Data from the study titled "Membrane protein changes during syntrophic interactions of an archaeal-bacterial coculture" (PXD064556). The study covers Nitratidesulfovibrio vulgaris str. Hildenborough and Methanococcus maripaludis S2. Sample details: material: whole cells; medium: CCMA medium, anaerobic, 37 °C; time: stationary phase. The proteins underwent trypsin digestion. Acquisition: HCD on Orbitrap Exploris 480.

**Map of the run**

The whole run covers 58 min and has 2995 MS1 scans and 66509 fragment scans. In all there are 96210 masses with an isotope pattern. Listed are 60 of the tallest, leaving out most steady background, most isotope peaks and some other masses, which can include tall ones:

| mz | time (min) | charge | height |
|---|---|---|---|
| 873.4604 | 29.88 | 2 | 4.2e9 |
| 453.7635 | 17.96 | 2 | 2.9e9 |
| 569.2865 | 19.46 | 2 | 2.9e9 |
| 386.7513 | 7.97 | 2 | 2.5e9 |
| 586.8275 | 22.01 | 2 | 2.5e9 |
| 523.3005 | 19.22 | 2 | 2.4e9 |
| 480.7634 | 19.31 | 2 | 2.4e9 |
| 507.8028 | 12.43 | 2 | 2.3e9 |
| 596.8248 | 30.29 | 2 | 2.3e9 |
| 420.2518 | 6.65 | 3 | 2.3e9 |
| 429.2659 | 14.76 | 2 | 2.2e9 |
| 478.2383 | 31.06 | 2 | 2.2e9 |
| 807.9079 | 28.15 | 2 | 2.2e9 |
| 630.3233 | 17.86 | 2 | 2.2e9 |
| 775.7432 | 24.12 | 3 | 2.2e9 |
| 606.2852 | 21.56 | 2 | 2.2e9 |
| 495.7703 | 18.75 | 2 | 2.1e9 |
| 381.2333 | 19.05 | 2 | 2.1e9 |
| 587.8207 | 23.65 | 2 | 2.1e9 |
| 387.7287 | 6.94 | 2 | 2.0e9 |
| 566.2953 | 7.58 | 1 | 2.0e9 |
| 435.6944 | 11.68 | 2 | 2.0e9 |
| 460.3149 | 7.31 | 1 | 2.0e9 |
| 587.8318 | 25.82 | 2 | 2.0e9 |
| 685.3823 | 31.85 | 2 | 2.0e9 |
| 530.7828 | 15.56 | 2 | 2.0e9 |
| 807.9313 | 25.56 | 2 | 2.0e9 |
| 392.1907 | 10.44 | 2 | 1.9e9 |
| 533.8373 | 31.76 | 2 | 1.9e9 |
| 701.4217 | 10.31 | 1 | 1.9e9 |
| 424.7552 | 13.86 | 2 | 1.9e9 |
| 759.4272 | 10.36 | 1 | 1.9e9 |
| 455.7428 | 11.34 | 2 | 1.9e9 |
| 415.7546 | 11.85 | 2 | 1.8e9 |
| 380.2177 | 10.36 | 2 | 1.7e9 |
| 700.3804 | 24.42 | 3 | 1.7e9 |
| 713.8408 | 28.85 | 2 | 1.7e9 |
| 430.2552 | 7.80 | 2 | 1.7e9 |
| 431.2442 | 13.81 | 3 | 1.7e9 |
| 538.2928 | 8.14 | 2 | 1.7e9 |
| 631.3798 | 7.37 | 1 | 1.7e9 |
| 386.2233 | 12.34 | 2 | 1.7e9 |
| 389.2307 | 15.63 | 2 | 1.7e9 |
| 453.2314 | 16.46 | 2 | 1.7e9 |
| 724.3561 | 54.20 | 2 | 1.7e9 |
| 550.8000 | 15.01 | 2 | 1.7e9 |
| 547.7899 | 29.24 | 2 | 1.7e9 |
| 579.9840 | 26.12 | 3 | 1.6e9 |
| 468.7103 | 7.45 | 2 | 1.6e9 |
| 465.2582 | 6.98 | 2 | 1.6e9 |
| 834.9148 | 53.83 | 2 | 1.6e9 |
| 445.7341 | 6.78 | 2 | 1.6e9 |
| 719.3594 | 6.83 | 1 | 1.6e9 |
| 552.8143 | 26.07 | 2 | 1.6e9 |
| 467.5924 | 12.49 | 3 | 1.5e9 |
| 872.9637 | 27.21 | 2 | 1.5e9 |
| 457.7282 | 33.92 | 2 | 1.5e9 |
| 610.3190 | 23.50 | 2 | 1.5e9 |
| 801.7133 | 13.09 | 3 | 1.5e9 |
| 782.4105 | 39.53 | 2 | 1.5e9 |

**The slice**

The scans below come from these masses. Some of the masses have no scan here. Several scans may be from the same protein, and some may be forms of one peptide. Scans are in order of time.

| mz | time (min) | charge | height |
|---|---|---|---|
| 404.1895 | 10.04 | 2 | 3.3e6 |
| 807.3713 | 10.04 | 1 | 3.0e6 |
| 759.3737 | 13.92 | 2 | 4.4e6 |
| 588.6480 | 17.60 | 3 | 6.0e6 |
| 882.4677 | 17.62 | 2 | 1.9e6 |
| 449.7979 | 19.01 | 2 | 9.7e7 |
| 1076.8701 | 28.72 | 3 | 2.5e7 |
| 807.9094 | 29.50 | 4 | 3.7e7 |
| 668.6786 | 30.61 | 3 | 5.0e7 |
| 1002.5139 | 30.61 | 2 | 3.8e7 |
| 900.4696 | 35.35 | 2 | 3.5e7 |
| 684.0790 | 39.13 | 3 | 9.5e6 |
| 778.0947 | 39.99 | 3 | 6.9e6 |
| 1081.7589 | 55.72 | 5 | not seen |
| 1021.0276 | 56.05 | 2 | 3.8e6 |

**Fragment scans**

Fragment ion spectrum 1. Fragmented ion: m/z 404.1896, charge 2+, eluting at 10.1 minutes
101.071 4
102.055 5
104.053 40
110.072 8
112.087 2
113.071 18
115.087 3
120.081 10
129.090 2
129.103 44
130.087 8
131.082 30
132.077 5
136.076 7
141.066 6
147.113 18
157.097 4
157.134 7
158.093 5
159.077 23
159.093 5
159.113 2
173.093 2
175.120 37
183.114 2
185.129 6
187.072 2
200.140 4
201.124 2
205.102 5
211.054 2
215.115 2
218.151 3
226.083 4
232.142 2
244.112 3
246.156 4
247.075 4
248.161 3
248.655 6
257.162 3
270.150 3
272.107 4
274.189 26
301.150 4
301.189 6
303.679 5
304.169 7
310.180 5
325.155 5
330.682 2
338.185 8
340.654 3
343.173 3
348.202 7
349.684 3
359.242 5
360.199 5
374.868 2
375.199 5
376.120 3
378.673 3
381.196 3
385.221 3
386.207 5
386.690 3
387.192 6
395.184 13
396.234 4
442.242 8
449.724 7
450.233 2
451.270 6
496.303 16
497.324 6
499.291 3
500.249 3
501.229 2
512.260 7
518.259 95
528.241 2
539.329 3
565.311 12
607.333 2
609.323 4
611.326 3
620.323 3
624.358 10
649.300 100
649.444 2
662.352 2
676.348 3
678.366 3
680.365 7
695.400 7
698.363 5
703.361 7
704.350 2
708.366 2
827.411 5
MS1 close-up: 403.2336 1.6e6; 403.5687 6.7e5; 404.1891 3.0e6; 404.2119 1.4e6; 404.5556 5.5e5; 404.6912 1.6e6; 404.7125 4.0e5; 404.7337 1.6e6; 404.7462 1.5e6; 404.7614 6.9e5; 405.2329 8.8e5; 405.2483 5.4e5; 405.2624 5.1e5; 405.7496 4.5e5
Proposed sequence: GTMDEVR
Match probability: 90%
Not ruled out: none
Fragment ions:
| m/z | ion |
|---|---|
| 102.055 | Imm-E |
| 104.053 | Imm-M |
| 112.087 | Imm-R-NH3 |
| 131.082 | a2 |
| 141.066 | b2-H2O |
| 158.093 | y1-NH3 |
| 159.077 | b2 |
| 175.120 | y1 |
| 247.075 | int(MD) |
| 257.162 | y2-NH3 |
| 272.107 | b3-H2O |
| 274.189 | y2 |
| 325.155 | y5(2+) |
| 376.120 | int(MDE) |
| 385.221 | y3-H2O |
| 386.207 | y3-NH3 |
| 395.184 | prec-H2O(2+) |
| 500.249 | y4-H2O |
| 501.229 | y4-NH3 |
| 518.259 | y4 |
| 649.300 | y5 |
Another precursor seems to contribute: DRAGLAQHIAR [z=3] - y2 246.156, b3 343.173, y3 359.242, y4 496.303, y5 624.358, y6 695.400

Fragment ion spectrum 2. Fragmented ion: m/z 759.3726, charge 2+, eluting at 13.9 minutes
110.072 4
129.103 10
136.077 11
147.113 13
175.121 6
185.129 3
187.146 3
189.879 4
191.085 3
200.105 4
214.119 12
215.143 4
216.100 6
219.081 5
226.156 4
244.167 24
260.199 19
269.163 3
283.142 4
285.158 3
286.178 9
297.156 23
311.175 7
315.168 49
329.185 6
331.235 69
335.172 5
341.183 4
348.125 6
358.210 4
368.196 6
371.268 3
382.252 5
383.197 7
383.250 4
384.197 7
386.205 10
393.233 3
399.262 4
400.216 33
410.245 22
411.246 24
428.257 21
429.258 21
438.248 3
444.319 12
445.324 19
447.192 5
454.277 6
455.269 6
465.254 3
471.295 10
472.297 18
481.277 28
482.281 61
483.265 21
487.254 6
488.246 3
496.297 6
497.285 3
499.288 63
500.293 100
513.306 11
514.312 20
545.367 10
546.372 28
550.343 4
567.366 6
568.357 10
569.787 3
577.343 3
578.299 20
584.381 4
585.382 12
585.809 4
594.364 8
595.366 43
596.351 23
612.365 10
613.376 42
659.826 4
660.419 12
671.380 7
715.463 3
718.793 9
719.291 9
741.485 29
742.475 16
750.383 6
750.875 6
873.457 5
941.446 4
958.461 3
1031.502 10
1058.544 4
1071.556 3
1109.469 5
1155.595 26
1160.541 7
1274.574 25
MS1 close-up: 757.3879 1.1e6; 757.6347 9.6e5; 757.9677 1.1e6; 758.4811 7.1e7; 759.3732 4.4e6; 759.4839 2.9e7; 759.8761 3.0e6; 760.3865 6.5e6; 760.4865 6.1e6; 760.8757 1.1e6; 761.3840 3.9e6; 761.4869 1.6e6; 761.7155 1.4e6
Proposed sequence: SMEVIAREDENPK
Match probability: 90%
Not ruled out: none
Fragment ions:
| m/z | ion |
|---|---|
| 129.103 | y1-H2O |
| 147.113 | y1 |
| 191.085 | a2 |
| 219.081 | b2 |
| 226.156 | y2-H2O |
| 244.167 | y2 |
| 341.183 | y3-NH3 |
| 348.125 | b3 |
| 358.210 | y3 |
| 447.192 | b4 |
| 487.254 | y4 |
| 585.809 | y10(2+) |
| 941.446 | y8-NH3 |
| 958.461 | y8 |
| 1071.556 | y9 |
| 1160.541 | b10 |
| 1274.574 | b11 |

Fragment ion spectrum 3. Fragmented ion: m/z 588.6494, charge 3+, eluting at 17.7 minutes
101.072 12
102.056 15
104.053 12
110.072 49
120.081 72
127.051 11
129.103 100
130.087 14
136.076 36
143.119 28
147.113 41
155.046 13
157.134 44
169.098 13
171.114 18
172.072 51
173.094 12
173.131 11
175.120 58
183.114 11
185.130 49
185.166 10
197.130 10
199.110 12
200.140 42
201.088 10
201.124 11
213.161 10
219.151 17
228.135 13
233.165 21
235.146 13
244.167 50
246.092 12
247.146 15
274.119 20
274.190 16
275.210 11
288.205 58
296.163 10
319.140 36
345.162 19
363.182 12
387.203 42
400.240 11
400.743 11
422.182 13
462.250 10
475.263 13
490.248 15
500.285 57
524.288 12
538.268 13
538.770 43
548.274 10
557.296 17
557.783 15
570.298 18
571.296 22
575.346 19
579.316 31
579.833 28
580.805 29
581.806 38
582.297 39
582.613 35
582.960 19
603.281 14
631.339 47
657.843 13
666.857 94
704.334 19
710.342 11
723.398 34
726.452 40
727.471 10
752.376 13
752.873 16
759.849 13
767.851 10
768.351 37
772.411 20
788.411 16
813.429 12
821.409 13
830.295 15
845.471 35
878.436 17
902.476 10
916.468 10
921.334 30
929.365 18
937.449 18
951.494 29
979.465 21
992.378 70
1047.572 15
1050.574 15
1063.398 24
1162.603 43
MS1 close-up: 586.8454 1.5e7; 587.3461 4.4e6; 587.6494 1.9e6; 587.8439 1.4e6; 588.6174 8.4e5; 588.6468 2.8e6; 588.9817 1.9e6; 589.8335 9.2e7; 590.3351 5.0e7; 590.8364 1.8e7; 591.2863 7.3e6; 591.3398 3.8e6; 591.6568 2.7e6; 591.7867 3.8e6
Proposed sequence: GNFIAVDDDEATIKKK
Match probability: 99%
Not ruled out: none
Fragment ions:
| m/z | ion |
|---|---|
| 102.056 | Imm-E |
| 120.081 | Imm-F |
| 129.103 | y1-H2O |
| 130.087 | y1-NH3 |
| 147.113 | y1 |
| 155.046 | b2-NH3 |
| 172.072 | b2 |
| 275.210 | y2 |
| 319.140 | b3 |
| 400.743 | y7-NH3(2+) |
| 524.288 | y9(2+) |
| 581.806 | y10(2+) |
| 631.339 | y11(2+) |
| 657.843 | y12-H2O(2+) |
| 666.857 | y12(2+) |
| 723.398 | y13(2+) |
| 788.411 | y14-NH3(2+) |
| 1047.572 | y9 |
| 1162.603 | y10 |

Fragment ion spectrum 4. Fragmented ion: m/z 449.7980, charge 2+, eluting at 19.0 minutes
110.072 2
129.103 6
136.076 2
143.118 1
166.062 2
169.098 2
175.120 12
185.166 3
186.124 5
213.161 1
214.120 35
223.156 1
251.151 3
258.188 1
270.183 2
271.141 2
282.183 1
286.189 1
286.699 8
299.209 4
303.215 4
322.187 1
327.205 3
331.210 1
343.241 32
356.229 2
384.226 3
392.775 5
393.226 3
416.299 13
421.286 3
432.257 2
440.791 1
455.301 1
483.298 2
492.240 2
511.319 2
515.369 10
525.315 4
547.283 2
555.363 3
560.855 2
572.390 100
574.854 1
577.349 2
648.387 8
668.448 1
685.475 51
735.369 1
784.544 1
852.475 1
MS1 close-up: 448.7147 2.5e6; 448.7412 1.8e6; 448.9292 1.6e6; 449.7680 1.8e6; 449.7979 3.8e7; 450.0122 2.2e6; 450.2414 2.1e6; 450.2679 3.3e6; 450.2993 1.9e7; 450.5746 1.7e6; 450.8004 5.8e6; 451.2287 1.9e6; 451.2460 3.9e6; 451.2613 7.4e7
Proposed sequence: GGVLGVLKR
Match probability: 99%
Not ruled out: none
Fragment ions:
| m/z | ion |
|---|---|
| 175.120 | y1 |
| 185.166 | int(VL-CO) |
| 186.124 | a3 |
| 213.161 | int(VL) |
| 214.120 | b3 |
| 258.188 | y4(2+) |
| 270.183 | int(GVL) |
| 286.189 | y2-NH3 |
| 286.699 | y5(2+) |
| 299.209 | a4 |
| 303.215 | y2 |
| 327.205 | b4 |
| 343.241 | y6(2+) |
| 356.229 | a5 |
| 384.226 | b5 |
| 392.775 | y7(2+) |
| 416.299 | y3 |
| 421.286 | y8(2+) |
| 440.791 | prec-H2O(2+) |
| 455.301 | a6 |
| 483.298 | b6 |
| 515.369 | y4 |
| 555.363 | y5-NH3 |
| 572.390 | y5 |
| 668.448 | y6-NH3 |
| 685.475 | y6 |
| 784.544 | y7 |

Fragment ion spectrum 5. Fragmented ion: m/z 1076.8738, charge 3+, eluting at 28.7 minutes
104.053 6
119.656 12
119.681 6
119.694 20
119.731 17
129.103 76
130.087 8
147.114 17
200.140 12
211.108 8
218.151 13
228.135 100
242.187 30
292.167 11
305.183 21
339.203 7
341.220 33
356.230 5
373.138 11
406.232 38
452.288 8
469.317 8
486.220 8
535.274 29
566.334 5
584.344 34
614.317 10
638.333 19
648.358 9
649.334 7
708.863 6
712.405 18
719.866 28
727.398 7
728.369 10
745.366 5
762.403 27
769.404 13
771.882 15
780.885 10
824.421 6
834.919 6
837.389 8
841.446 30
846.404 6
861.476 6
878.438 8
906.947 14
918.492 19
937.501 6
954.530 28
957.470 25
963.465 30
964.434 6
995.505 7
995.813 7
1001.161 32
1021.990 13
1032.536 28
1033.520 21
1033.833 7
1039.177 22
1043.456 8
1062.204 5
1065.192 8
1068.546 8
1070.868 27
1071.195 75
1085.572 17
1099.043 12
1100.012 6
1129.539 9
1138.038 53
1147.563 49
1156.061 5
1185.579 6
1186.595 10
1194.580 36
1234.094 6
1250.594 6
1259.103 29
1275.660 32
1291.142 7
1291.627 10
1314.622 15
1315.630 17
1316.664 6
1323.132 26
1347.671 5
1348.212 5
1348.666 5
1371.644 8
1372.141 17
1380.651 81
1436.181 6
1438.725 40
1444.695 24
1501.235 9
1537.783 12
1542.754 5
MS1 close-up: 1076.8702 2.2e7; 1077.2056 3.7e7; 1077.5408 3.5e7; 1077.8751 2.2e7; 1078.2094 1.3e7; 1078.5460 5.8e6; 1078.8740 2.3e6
Proposed sequence: INLKDQEIMTETGSMVYKDNGVNIETSAK
Match probability: 99%
Not ruled out: none
Fragment ions:
| m/z | ion |
|---|---|
| 104.053 | Imm-M |
| 129.103 | y1-H2O |
| 130.087 | y1-NH3 |
| 147.114 | y1 |
| 200.140 | a2 |
| 211.108 | b2-NH3 |
| 218.151 | y2 |
| 228.135 | b2 |
| 242.187 | int(LK) |
| 292.167 | int(YK) |
| 305.183 | y3 |
| 341.220 | b3 |
| 356.230 | int(NLK) |
| 373.138 | int(DQE) |
| 406.232 | y4 |
| 452.288 | b4-NH3 |
| 469.317 | b4 |
| 486.220 | int(DQEI) |
| 535.274 | y5 |
| 566.334 | b5-H2O |
| 584.344 | b5 |
| 638.333 | y12(2+) |
| 648.358 | y6 |
| 649.334 | b11-H2O(2+) |
| 708.863 | b12(2+) |
| 712.405 | b6 |
| 719.866 | y13(2+) |
| 728.369 | b13-H2O(2+) |
| 762.403 | y7 |
| 769.404 | y14(2+) |
| 771.882 | b14-H2O(2+) |
| 780.885 | b14(2+) |
| 824.421 | b7-NH3 |
| 834.919 | y15(2+) |
| 841.446 | b7 |
| 846.404 | b15(2+) |
| 861.476 | y8 |
| 878.438 | y16(2+) |
| 906.947 | y17(2+) |
| 918.492 | y9 |
| 937.501 | b8-NH3 |
| 954.530 | b8 |
| 957.470 | y18(2+) |
| 963.465 | y26(3+) |
| 1001.161 | y27(3+) |
| 1021.990 | y19(2+) |
| 1032.536 | y10 |
| 1039.177 | y28(3+) |
| 1068.546 | b9-NH3 |
| 1070.868 | prec-H2O(3+) |
| 1071.195 | prec-NH3(3+) |
| 1085.572 | b9 |
| 1099.043 | b19(2+) |
| 1138.038 | y21(2+) |
| 1147.563 | y11 |
| 1156.061 | b20(2+) |
| 1185.579 | y22-H2O(2+) |
| 1194.580 | y22(2+) |
| 1234.094 | b22(2+) |
| 1250.594 | y23-NH3(2+) |
| 1259.103 | y23(2+) |
| 1275.660 | y12 |
| 1314.622 | y24-NH3(2+) |
| 1323.132 | y24(2+) |
| 1347.671 | b24(2+) |
| 1371.644 | y25-H2O(2+) |
| 1372.141 | y25-NH3(2+) |
| 1380.651 | y25(2+) |
| 1436.181 | y26-NH3(2+) |
| 1438.725 | y13 |
| 1444.695 | y26(2+) |
| 1501.235 | y27(2+) |
| 1537.783 | y14 |
| 1542.754 | b14-H2O |

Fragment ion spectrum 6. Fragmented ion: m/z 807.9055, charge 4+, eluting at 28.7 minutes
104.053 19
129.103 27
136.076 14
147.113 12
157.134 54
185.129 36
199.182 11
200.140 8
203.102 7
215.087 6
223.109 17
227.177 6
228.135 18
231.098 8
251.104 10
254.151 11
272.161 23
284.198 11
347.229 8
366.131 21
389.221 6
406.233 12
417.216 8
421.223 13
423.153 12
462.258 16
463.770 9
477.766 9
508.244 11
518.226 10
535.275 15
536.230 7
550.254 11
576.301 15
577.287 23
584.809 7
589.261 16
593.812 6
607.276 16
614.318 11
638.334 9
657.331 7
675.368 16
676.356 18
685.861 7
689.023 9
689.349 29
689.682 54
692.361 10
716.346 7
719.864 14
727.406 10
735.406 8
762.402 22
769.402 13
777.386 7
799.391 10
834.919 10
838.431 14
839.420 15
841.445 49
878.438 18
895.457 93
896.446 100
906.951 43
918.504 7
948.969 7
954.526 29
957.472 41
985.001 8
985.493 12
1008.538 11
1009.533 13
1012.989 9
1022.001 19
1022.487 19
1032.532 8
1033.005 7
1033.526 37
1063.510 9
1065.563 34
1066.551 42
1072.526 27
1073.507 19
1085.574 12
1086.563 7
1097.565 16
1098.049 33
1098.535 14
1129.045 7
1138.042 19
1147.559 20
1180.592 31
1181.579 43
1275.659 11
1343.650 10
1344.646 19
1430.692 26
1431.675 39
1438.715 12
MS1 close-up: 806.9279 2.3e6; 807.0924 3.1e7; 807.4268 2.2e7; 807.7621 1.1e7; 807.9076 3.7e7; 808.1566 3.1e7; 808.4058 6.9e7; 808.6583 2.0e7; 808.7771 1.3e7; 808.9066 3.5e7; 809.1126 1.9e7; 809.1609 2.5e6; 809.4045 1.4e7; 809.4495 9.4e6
Same neutral mass as scan 5, in a different charge state and at about the same time. Recurring here: scan 5's y13(2+), y14(2+), y15(2+), y16(2+), y17(2+), y18(2+), y19(2+) and y21(2+).
Proposed sequence: INLKDQEIMTETGSMVYKDNGVNIETSAK
Match probability: 99%
Not ruled out: none
Fragment ions:
| m/z | ion |
|---|---|
| 104.053 | Imm-M |
| 129.103 | y1-H2O |
| 136.076 | Imm-Y |
| 147.113 | y1 |
| 200.140 | a2 |
| 228.135 | b2 |
| 406.233 | y4 |
| 421.223 | b7(2+) |
| 477.766 | b8(2+) |
| 535.275 | y5 |
| 584.809 | b10-H2O(2+) |
| 593.812 | b10(2+) |
| 638.334 | y12(2+) |
| 719.864 | y13(2+) |
| 762.402 | y7 |
| 769.402 | y14(2+) |
| 834.919 | y15(2+) |
| 841.445 | b7 |
| 878.438 | y16(2+) |
| 906.951 | y17(2+) |
| 918.504 | y9 |
| 948.969 | y18-NH3(2+) |
| 954.526 | b8 |
| 957.472 | y18(2+) |
| 1012.989 | y19-H2O(2+) |
| 1022.001 | y19(2+) |
| 1032.532 | y10 |
| 1033.005 | b18-NH3(2+) |
| 1063.510 | y20-H2O(2+) |
| 1072.526 | y20(2+) |
| 1085.574 | b9 |
| 1129.045 | y21-H2O(2+) |
| 1138.042 | y21(2+) |
| 1147.559 | y11 |
| 1275.659 | y12 |
| 1438.715 | y13 |
Another precursor seems to contribute: AISYDGIGYVNDTVK [z=2] - b2 185.129, b3 272.161, y3 347.229, y4 462.258, b5 550.254, y5 576.301, b6 607.276, y6 675.368, b8 777.386, y7 838.431, y8 895.457, y9 1008.538, y10 1065.563, y11 1180.592, y12 1343.650, y13 1430.692

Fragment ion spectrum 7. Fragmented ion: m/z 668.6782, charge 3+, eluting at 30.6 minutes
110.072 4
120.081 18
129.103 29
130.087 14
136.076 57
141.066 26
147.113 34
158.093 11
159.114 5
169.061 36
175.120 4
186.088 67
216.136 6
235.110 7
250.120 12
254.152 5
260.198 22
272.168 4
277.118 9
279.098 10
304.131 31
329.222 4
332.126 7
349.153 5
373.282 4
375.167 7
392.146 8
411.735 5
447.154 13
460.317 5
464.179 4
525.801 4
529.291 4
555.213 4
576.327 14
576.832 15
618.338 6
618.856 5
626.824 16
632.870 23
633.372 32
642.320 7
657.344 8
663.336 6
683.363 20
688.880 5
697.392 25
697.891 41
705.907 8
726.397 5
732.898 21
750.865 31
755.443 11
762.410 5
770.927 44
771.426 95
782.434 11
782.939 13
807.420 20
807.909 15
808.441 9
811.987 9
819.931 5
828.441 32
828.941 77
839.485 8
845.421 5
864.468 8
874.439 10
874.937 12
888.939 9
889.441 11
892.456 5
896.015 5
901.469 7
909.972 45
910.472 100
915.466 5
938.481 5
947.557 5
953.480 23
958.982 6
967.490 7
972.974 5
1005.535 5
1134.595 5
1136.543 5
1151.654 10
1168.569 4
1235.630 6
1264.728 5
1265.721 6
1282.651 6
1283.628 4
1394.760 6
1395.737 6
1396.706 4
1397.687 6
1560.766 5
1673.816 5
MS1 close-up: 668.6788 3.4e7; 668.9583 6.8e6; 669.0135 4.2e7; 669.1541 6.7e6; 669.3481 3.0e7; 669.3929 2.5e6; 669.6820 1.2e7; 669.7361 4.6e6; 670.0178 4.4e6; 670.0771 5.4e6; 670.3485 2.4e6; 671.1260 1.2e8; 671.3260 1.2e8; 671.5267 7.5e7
Proposed sequence: ANYDFEITSRPSYSLLK
Match probability: 99%
Not ruled out: none
Fragment ions:
| m/z | ion |
|---|---|
| 120.081 | Imm-F |
| 129.103 | y1-H2O |
| 130.087 | y1-NH3 |
| 136.076 | Imm-Y |
| 147.113 | y1 |
| 158.093 | a2 |
| 169.061 | b2-NH3 |
| 186.088 | b2 |
| 260.198 | y2 |
| 332.126 | b3-NH3 |
| 349.153 | b3 |
| 373.282 | y3 |
| 392.146 | int(DFE) |
| 447.154 | b4-NH3 |
| 460.317 | y4 |
| 464.179 | b4 |
| 525.801 | y9(2+) |
| 555.213 | int(YDFE) |
| 576.327 | y10(2+) |
| 576.832 | y10(2+) 13C |
| 632.870 | y11(2+) |
| 633.372 | y11(2+) 13C |
| 688.880 | y12-NH3(2+) |
| 697.392 | y12(2+) |
| 697.891 | y12(2+) 13C |
| 762.410 | y13-NH3(2+) |
| 770.927 | y13(2+) |
| 819.931 | y14-NH3(2+) |
| 828.441 | y14(2+) |
| 901.469 | y15-NH3(2+) |
| 909.972 | y15(2+) |
| 1151.654 | y10 |
| 1264.728 | y11 |
| 1265.721 | y11 13C |

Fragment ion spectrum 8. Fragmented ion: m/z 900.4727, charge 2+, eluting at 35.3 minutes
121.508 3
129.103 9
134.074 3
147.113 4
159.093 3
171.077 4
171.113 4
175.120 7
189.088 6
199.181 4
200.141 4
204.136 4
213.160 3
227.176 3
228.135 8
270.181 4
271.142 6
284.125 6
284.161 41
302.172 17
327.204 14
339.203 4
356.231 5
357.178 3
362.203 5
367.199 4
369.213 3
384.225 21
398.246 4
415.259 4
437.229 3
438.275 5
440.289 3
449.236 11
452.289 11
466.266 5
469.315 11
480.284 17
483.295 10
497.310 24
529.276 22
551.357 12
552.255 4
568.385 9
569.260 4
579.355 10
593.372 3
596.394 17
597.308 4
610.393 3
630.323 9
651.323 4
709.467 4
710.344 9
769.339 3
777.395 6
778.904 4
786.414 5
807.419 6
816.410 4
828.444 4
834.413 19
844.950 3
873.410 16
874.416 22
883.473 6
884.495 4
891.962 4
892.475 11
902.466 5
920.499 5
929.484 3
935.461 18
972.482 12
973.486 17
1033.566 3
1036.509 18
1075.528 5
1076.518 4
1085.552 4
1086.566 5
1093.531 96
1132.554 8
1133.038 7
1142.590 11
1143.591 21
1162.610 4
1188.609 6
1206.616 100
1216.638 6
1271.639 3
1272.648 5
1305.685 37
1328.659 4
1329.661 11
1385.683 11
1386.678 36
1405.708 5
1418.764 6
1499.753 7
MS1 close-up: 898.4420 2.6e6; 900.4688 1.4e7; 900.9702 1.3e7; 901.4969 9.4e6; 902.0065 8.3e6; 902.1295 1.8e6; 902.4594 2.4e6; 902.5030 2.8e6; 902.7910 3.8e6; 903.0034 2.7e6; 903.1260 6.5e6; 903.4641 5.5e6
Proposed sequence: STLLGGEGLVYNFSGTGK
Match probability: 99%
Not ruled out: none
Fragment ions:
| m/z | ion |
|---|---|
| 129.103 | y1-H2O |
| 147.113 | y1 |
| 171.077 | b2-H2O |
| 189.088 | b2 |
| 204.136 | y2 |
| 284.161 | b3-H2O |
| 302.172 | b3 |
| 362.203 | y4 |
| 415.259 | b4 |
| 449.236 | y5 |
| 710.344 | y7 |
| 828.444 | b9 |
| 873.410 | y8 |
| 891.962 | prec-NH3(2+) |
| 972.482 | y9 |
| 1085.552 | y10 |
| 1142.590 | y11 |
| 1271.639 | y12 |
| 1272.648 | y12 13C |
| 1328.659 | y13 |
| 1385.683 | y14 |

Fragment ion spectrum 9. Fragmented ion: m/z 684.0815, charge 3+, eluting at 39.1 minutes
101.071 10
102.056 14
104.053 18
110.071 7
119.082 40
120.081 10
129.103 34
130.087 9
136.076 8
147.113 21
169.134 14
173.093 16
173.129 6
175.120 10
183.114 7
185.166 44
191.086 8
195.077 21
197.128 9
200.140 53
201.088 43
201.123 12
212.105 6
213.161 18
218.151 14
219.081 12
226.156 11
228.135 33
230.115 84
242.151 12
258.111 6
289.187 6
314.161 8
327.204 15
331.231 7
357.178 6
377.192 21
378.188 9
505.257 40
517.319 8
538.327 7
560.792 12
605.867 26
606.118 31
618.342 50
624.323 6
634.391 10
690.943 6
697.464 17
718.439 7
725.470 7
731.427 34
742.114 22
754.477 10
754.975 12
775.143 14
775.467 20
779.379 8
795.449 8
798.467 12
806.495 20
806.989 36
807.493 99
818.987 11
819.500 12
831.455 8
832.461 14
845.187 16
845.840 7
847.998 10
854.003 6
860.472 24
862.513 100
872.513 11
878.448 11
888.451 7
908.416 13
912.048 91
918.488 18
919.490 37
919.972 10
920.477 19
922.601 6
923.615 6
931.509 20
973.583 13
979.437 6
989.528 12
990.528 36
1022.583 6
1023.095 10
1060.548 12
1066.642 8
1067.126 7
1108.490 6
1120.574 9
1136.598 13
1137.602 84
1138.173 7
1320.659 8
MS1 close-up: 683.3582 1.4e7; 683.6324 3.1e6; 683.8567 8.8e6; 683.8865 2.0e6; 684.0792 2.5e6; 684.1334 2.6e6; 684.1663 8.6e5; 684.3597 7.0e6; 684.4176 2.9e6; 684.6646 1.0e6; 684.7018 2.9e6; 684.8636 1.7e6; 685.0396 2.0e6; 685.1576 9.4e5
Proposed sequence: NLVSEQLIEILRPIREK
Match probability: 90%
Not ruled out: none
Fragment ions:
| m/z | ion |
|---|---|
| 101.071 | Imm-Q |
| 102.056 | Imm-E |
| 129.103 | y1-H2O |
| 130.087 | y1-NH3 |
| 147.113 | y1 |
| 200.140 | a2 |
| 228.135 | b2 |
| 327.204 | b3 |
| 754.477 | y12(2+) |
| 754.975 | y12(2+) 13C |
| 818.987 | y13(2+) |
| 854.003 | y14-NH3(2+) |
| 862.513 | y14(2+) |
| 912.048 | y15(2+) |
Another precursor seems to contribute: VIGYKEMGLEAELIQMAR [z=3] - y1 175.120, b2 213.161, y4 505.257, y5 618.342, y6 731.427, y7 860.472, b8 878.448, y8 931.509, y9 1060.548, b10 1120.574, b12 1320.659

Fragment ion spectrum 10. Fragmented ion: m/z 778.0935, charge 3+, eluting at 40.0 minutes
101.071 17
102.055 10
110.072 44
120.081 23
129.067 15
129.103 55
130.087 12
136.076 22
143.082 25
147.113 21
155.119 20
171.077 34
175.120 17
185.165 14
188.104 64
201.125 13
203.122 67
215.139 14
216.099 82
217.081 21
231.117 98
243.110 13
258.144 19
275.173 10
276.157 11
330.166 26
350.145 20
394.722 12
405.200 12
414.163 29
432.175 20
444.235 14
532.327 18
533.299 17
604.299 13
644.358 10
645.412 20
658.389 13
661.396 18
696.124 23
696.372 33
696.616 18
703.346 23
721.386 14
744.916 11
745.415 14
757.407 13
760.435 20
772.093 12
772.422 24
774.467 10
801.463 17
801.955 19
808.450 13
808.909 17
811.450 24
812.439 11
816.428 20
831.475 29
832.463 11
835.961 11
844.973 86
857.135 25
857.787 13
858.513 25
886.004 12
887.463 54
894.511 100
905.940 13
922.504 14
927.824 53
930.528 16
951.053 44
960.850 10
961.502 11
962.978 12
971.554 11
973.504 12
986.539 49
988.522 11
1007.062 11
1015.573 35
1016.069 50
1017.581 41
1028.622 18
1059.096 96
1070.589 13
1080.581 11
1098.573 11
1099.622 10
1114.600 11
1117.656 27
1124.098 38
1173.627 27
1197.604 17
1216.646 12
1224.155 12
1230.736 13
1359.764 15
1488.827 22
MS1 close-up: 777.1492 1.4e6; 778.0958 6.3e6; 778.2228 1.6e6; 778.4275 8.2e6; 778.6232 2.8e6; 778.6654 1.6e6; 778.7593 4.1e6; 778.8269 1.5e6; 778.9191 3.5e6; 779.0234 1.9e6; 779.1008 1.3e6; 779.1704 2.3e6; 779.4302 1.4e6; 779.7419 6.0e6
Proposed sequence: NTSEIVSIEELTELLKKEEK
Match probability: 99%
Not ruled out: none
Fragment ions:
| m/z | ion |
|---|---|
| 102.055 | Imm-E |
| 129.103 | y1-H2O |
| 130.087 | y1-NH3 |
| 147.113 | y1 |
| 188.104 | a2 |
| 216.099 | b2 |
| 258.144 | y2-H2O |
| 276.157 | y2 |
| 330.166 | int(SEI) |
| 405.200 | y3 |
| 414.163 | b4-H2O |
| 432.175 | b4 |
| 533.299 | y4 |
| 644.358 | y5-NH3 |
| 661.396 | y5 |
| 744.916 | y12(2+) |
| 745.415 | y12(2+) 13C |
| 772.093 | prec-H2O(3+) |
| 772.422 | prec-NH3(3+) |
| 774.467 | y6 |
| 801.463 | y13(2+) |
| 835.961 | y14-H2O(2+) |
| 844.973 | y14(2+) |
| 886.004 | y15-NH3(2+) |
| 894.511 | y15(2+) |
| 951.053 | y16(2+) |
| 1007.062 | y17-NH3(2+) |
| 1015.573 | y17(2+) |
| 1016.069 | y17(2+) 13C |
| 1059.096 | y18(2+) |
| 1117.656 | y9 |
| 1197.604 | b11-H2O |
| 1230.736 | y10 |
| 1359.764 | y11 |
| 1488.827 | y12 |

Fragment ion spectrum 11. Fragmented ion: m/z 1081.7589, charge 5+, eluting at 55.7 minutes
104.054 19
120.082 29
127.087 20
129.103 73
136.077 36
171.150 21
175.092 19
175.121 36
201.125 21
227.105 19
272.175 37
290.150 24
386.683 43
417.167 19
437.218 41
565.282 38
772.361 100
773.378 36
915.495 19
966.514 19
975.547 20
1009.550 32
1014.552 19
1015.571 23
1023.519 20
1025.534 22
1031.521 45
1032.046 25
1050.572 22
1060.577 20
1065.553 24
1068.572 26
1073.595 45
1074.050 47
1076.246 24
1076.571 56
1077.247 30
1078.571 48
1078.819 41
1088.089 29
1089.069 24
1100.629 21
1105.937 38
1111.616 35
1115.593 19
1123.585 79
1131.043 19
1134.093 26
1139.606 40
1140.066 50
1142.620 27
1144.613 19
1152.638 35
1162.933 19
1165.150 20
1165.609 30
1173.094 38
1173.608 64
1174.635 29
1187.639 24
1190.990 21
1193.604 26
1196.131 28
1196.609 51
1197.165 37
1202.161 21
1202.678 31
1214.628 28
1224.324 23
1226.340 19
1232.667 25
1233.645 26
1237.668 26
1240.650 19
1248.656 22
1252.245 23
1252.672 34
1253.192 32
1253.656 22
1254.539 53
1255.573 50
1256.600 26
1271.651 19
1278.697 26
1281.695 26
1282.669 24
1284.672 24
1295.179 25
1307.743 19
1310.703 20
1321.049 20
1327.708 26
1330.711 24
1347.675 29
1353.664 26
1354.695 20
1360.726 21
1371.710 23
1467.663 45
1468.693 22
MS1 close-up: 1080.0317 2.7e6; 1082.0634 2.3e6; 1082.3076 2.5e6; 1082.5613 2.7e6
Proposed sequence: no confident match

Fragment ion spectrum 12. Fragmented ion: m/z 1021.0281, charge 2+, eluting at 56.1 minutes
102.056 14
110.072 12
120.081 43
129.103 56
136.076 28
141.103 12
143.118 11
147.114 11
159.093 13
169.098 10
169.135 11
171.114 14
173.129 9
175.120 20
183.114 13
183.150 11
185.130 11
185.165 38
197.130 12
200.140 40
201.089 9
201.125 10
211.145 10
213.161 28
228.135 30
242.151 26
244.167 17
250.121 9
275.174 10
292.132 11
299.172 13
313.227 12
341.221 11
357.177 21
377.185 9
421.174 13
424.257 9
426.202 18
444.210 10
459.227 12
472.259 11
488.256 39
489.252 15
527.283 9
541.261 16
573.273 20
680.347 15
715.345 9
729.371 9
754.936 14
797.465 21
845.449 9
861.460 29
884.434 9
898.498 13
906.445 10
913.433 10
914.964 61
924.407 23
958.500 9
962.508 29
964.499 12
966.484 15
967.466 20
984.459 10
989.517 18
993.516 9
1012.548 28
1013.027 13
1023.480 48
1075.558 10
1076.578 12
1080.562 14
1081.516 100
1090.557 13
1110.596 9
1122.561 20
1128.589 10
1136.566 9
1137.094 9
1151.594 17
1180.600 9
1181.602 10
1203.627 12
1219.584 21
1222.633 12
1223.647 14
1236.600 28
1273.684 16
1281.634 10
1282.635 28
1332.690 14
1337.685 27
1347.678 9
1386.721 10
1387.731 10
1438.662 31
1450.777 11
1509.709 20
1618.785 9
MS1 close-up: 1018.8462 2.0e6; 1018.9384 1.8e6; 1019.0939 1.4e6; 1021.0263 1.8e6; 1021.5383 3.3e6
Proposed sequence: NIESFIDFITPYLPM(+15.99)PK
Match probability: 99%
Not ruled out: none
Fragment ions:
| m/z | ion |
|---|---|
| 102.056 | Imm-E |
| 120.081 | Imm-F |
| 129.103 | y1-H2O |
| 136.076 | Imm-Y |
| 147.114 | y1 |
| 200.140 | a2 |
| 228.135 | b2 |
| 244.167 | y2 |
| 357.177 | b3 |
| 424.257 | y4-CH4SO |
| 426.202 | b4-H2O |
| 444.210 | b4 |
| 488.256 | y4 |
| 573.273 | b5-H2O |
| 797.465 | y7-CH4SO |
| 861.460 | y7 |
| 962.508 | y8 |
| 1180.600 | b10 |
| 1181.602 | b10 13C |
| 1273.684 | y11-CH4SO |
| 1337.685 | y11 |
| 1450.777 | y12 |

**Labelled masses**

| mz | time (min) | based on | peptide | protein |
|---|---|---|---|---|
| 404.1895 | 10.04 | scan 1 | GTMDEVR | tyrS |
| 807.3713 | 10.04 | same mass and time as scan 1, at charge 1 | GTMDEVR | tyrS |
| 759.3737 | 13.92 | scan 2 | SMEVIAREDENPK | tyrS |
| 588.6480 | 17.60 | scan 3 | GNFIAVDDDEATIKKK | tyrS |
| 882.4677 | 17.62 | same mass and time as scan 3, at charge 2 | GNFIAVDDDEATIKKK | tyrS |
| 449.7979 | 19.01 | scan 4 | GGVLGVLKR | TIGR00266 family protein (Q6LZK4) |
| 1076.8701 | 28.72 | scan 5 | INLKDQEIMTETGSMVYKDNGVNIETSAK | TIGR00266 family protein (Q6LZK4) |
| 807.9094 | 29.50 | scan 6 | INLKDQEIMTETGSMVYKDNGVNIETSAK | TIGR00266 family protein (Q6LZK4) |
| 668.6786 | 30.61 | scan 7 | ANYDFEITSRPSYSLLK | TIGR00266 family protein (Q6LZK4) |
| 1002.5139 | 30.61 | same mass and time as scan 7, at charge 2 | ANYDFEITSRPSYSLLK | TIGR00266 family protein (Q6LZK4) |
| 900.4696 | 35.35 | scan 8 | STLLGGEGLVYNFSGTGK | TIGR00266 family protein (Q6LZK4) |
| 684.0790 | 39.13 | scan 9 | NLVSEQLIEILRPIREK | tyrS |
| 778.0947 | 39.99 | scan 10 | NTSEIVSIEELTELLKKEEK | tyrS |
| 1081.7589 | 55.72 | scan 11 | unknown | - |
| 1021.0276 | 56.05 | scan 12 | NIESFIDFITPYLPM(+15.99)PK | TIGR00266 family protein (Q6LZK4) |

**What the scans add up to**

- Scans 1, 2, 3, 9 and 10: 5 peptides of Tyrosine--tRNA ligase (tyrS, Q6M0K7, Methanococcus maripaludis). These scans cover residues 18-37, 85-91, 141-153, 222-237 and 300-316 of its 319 residues.
- Scans 4, 5, 6, 7, 8 and 12: 5 peptides of TIGR00266 family protein (MMP0623, Q6LZK4, Methanococcus maripaludis). These scans cover residues 2-56, 180-197 and 204-220 of its 222 residues.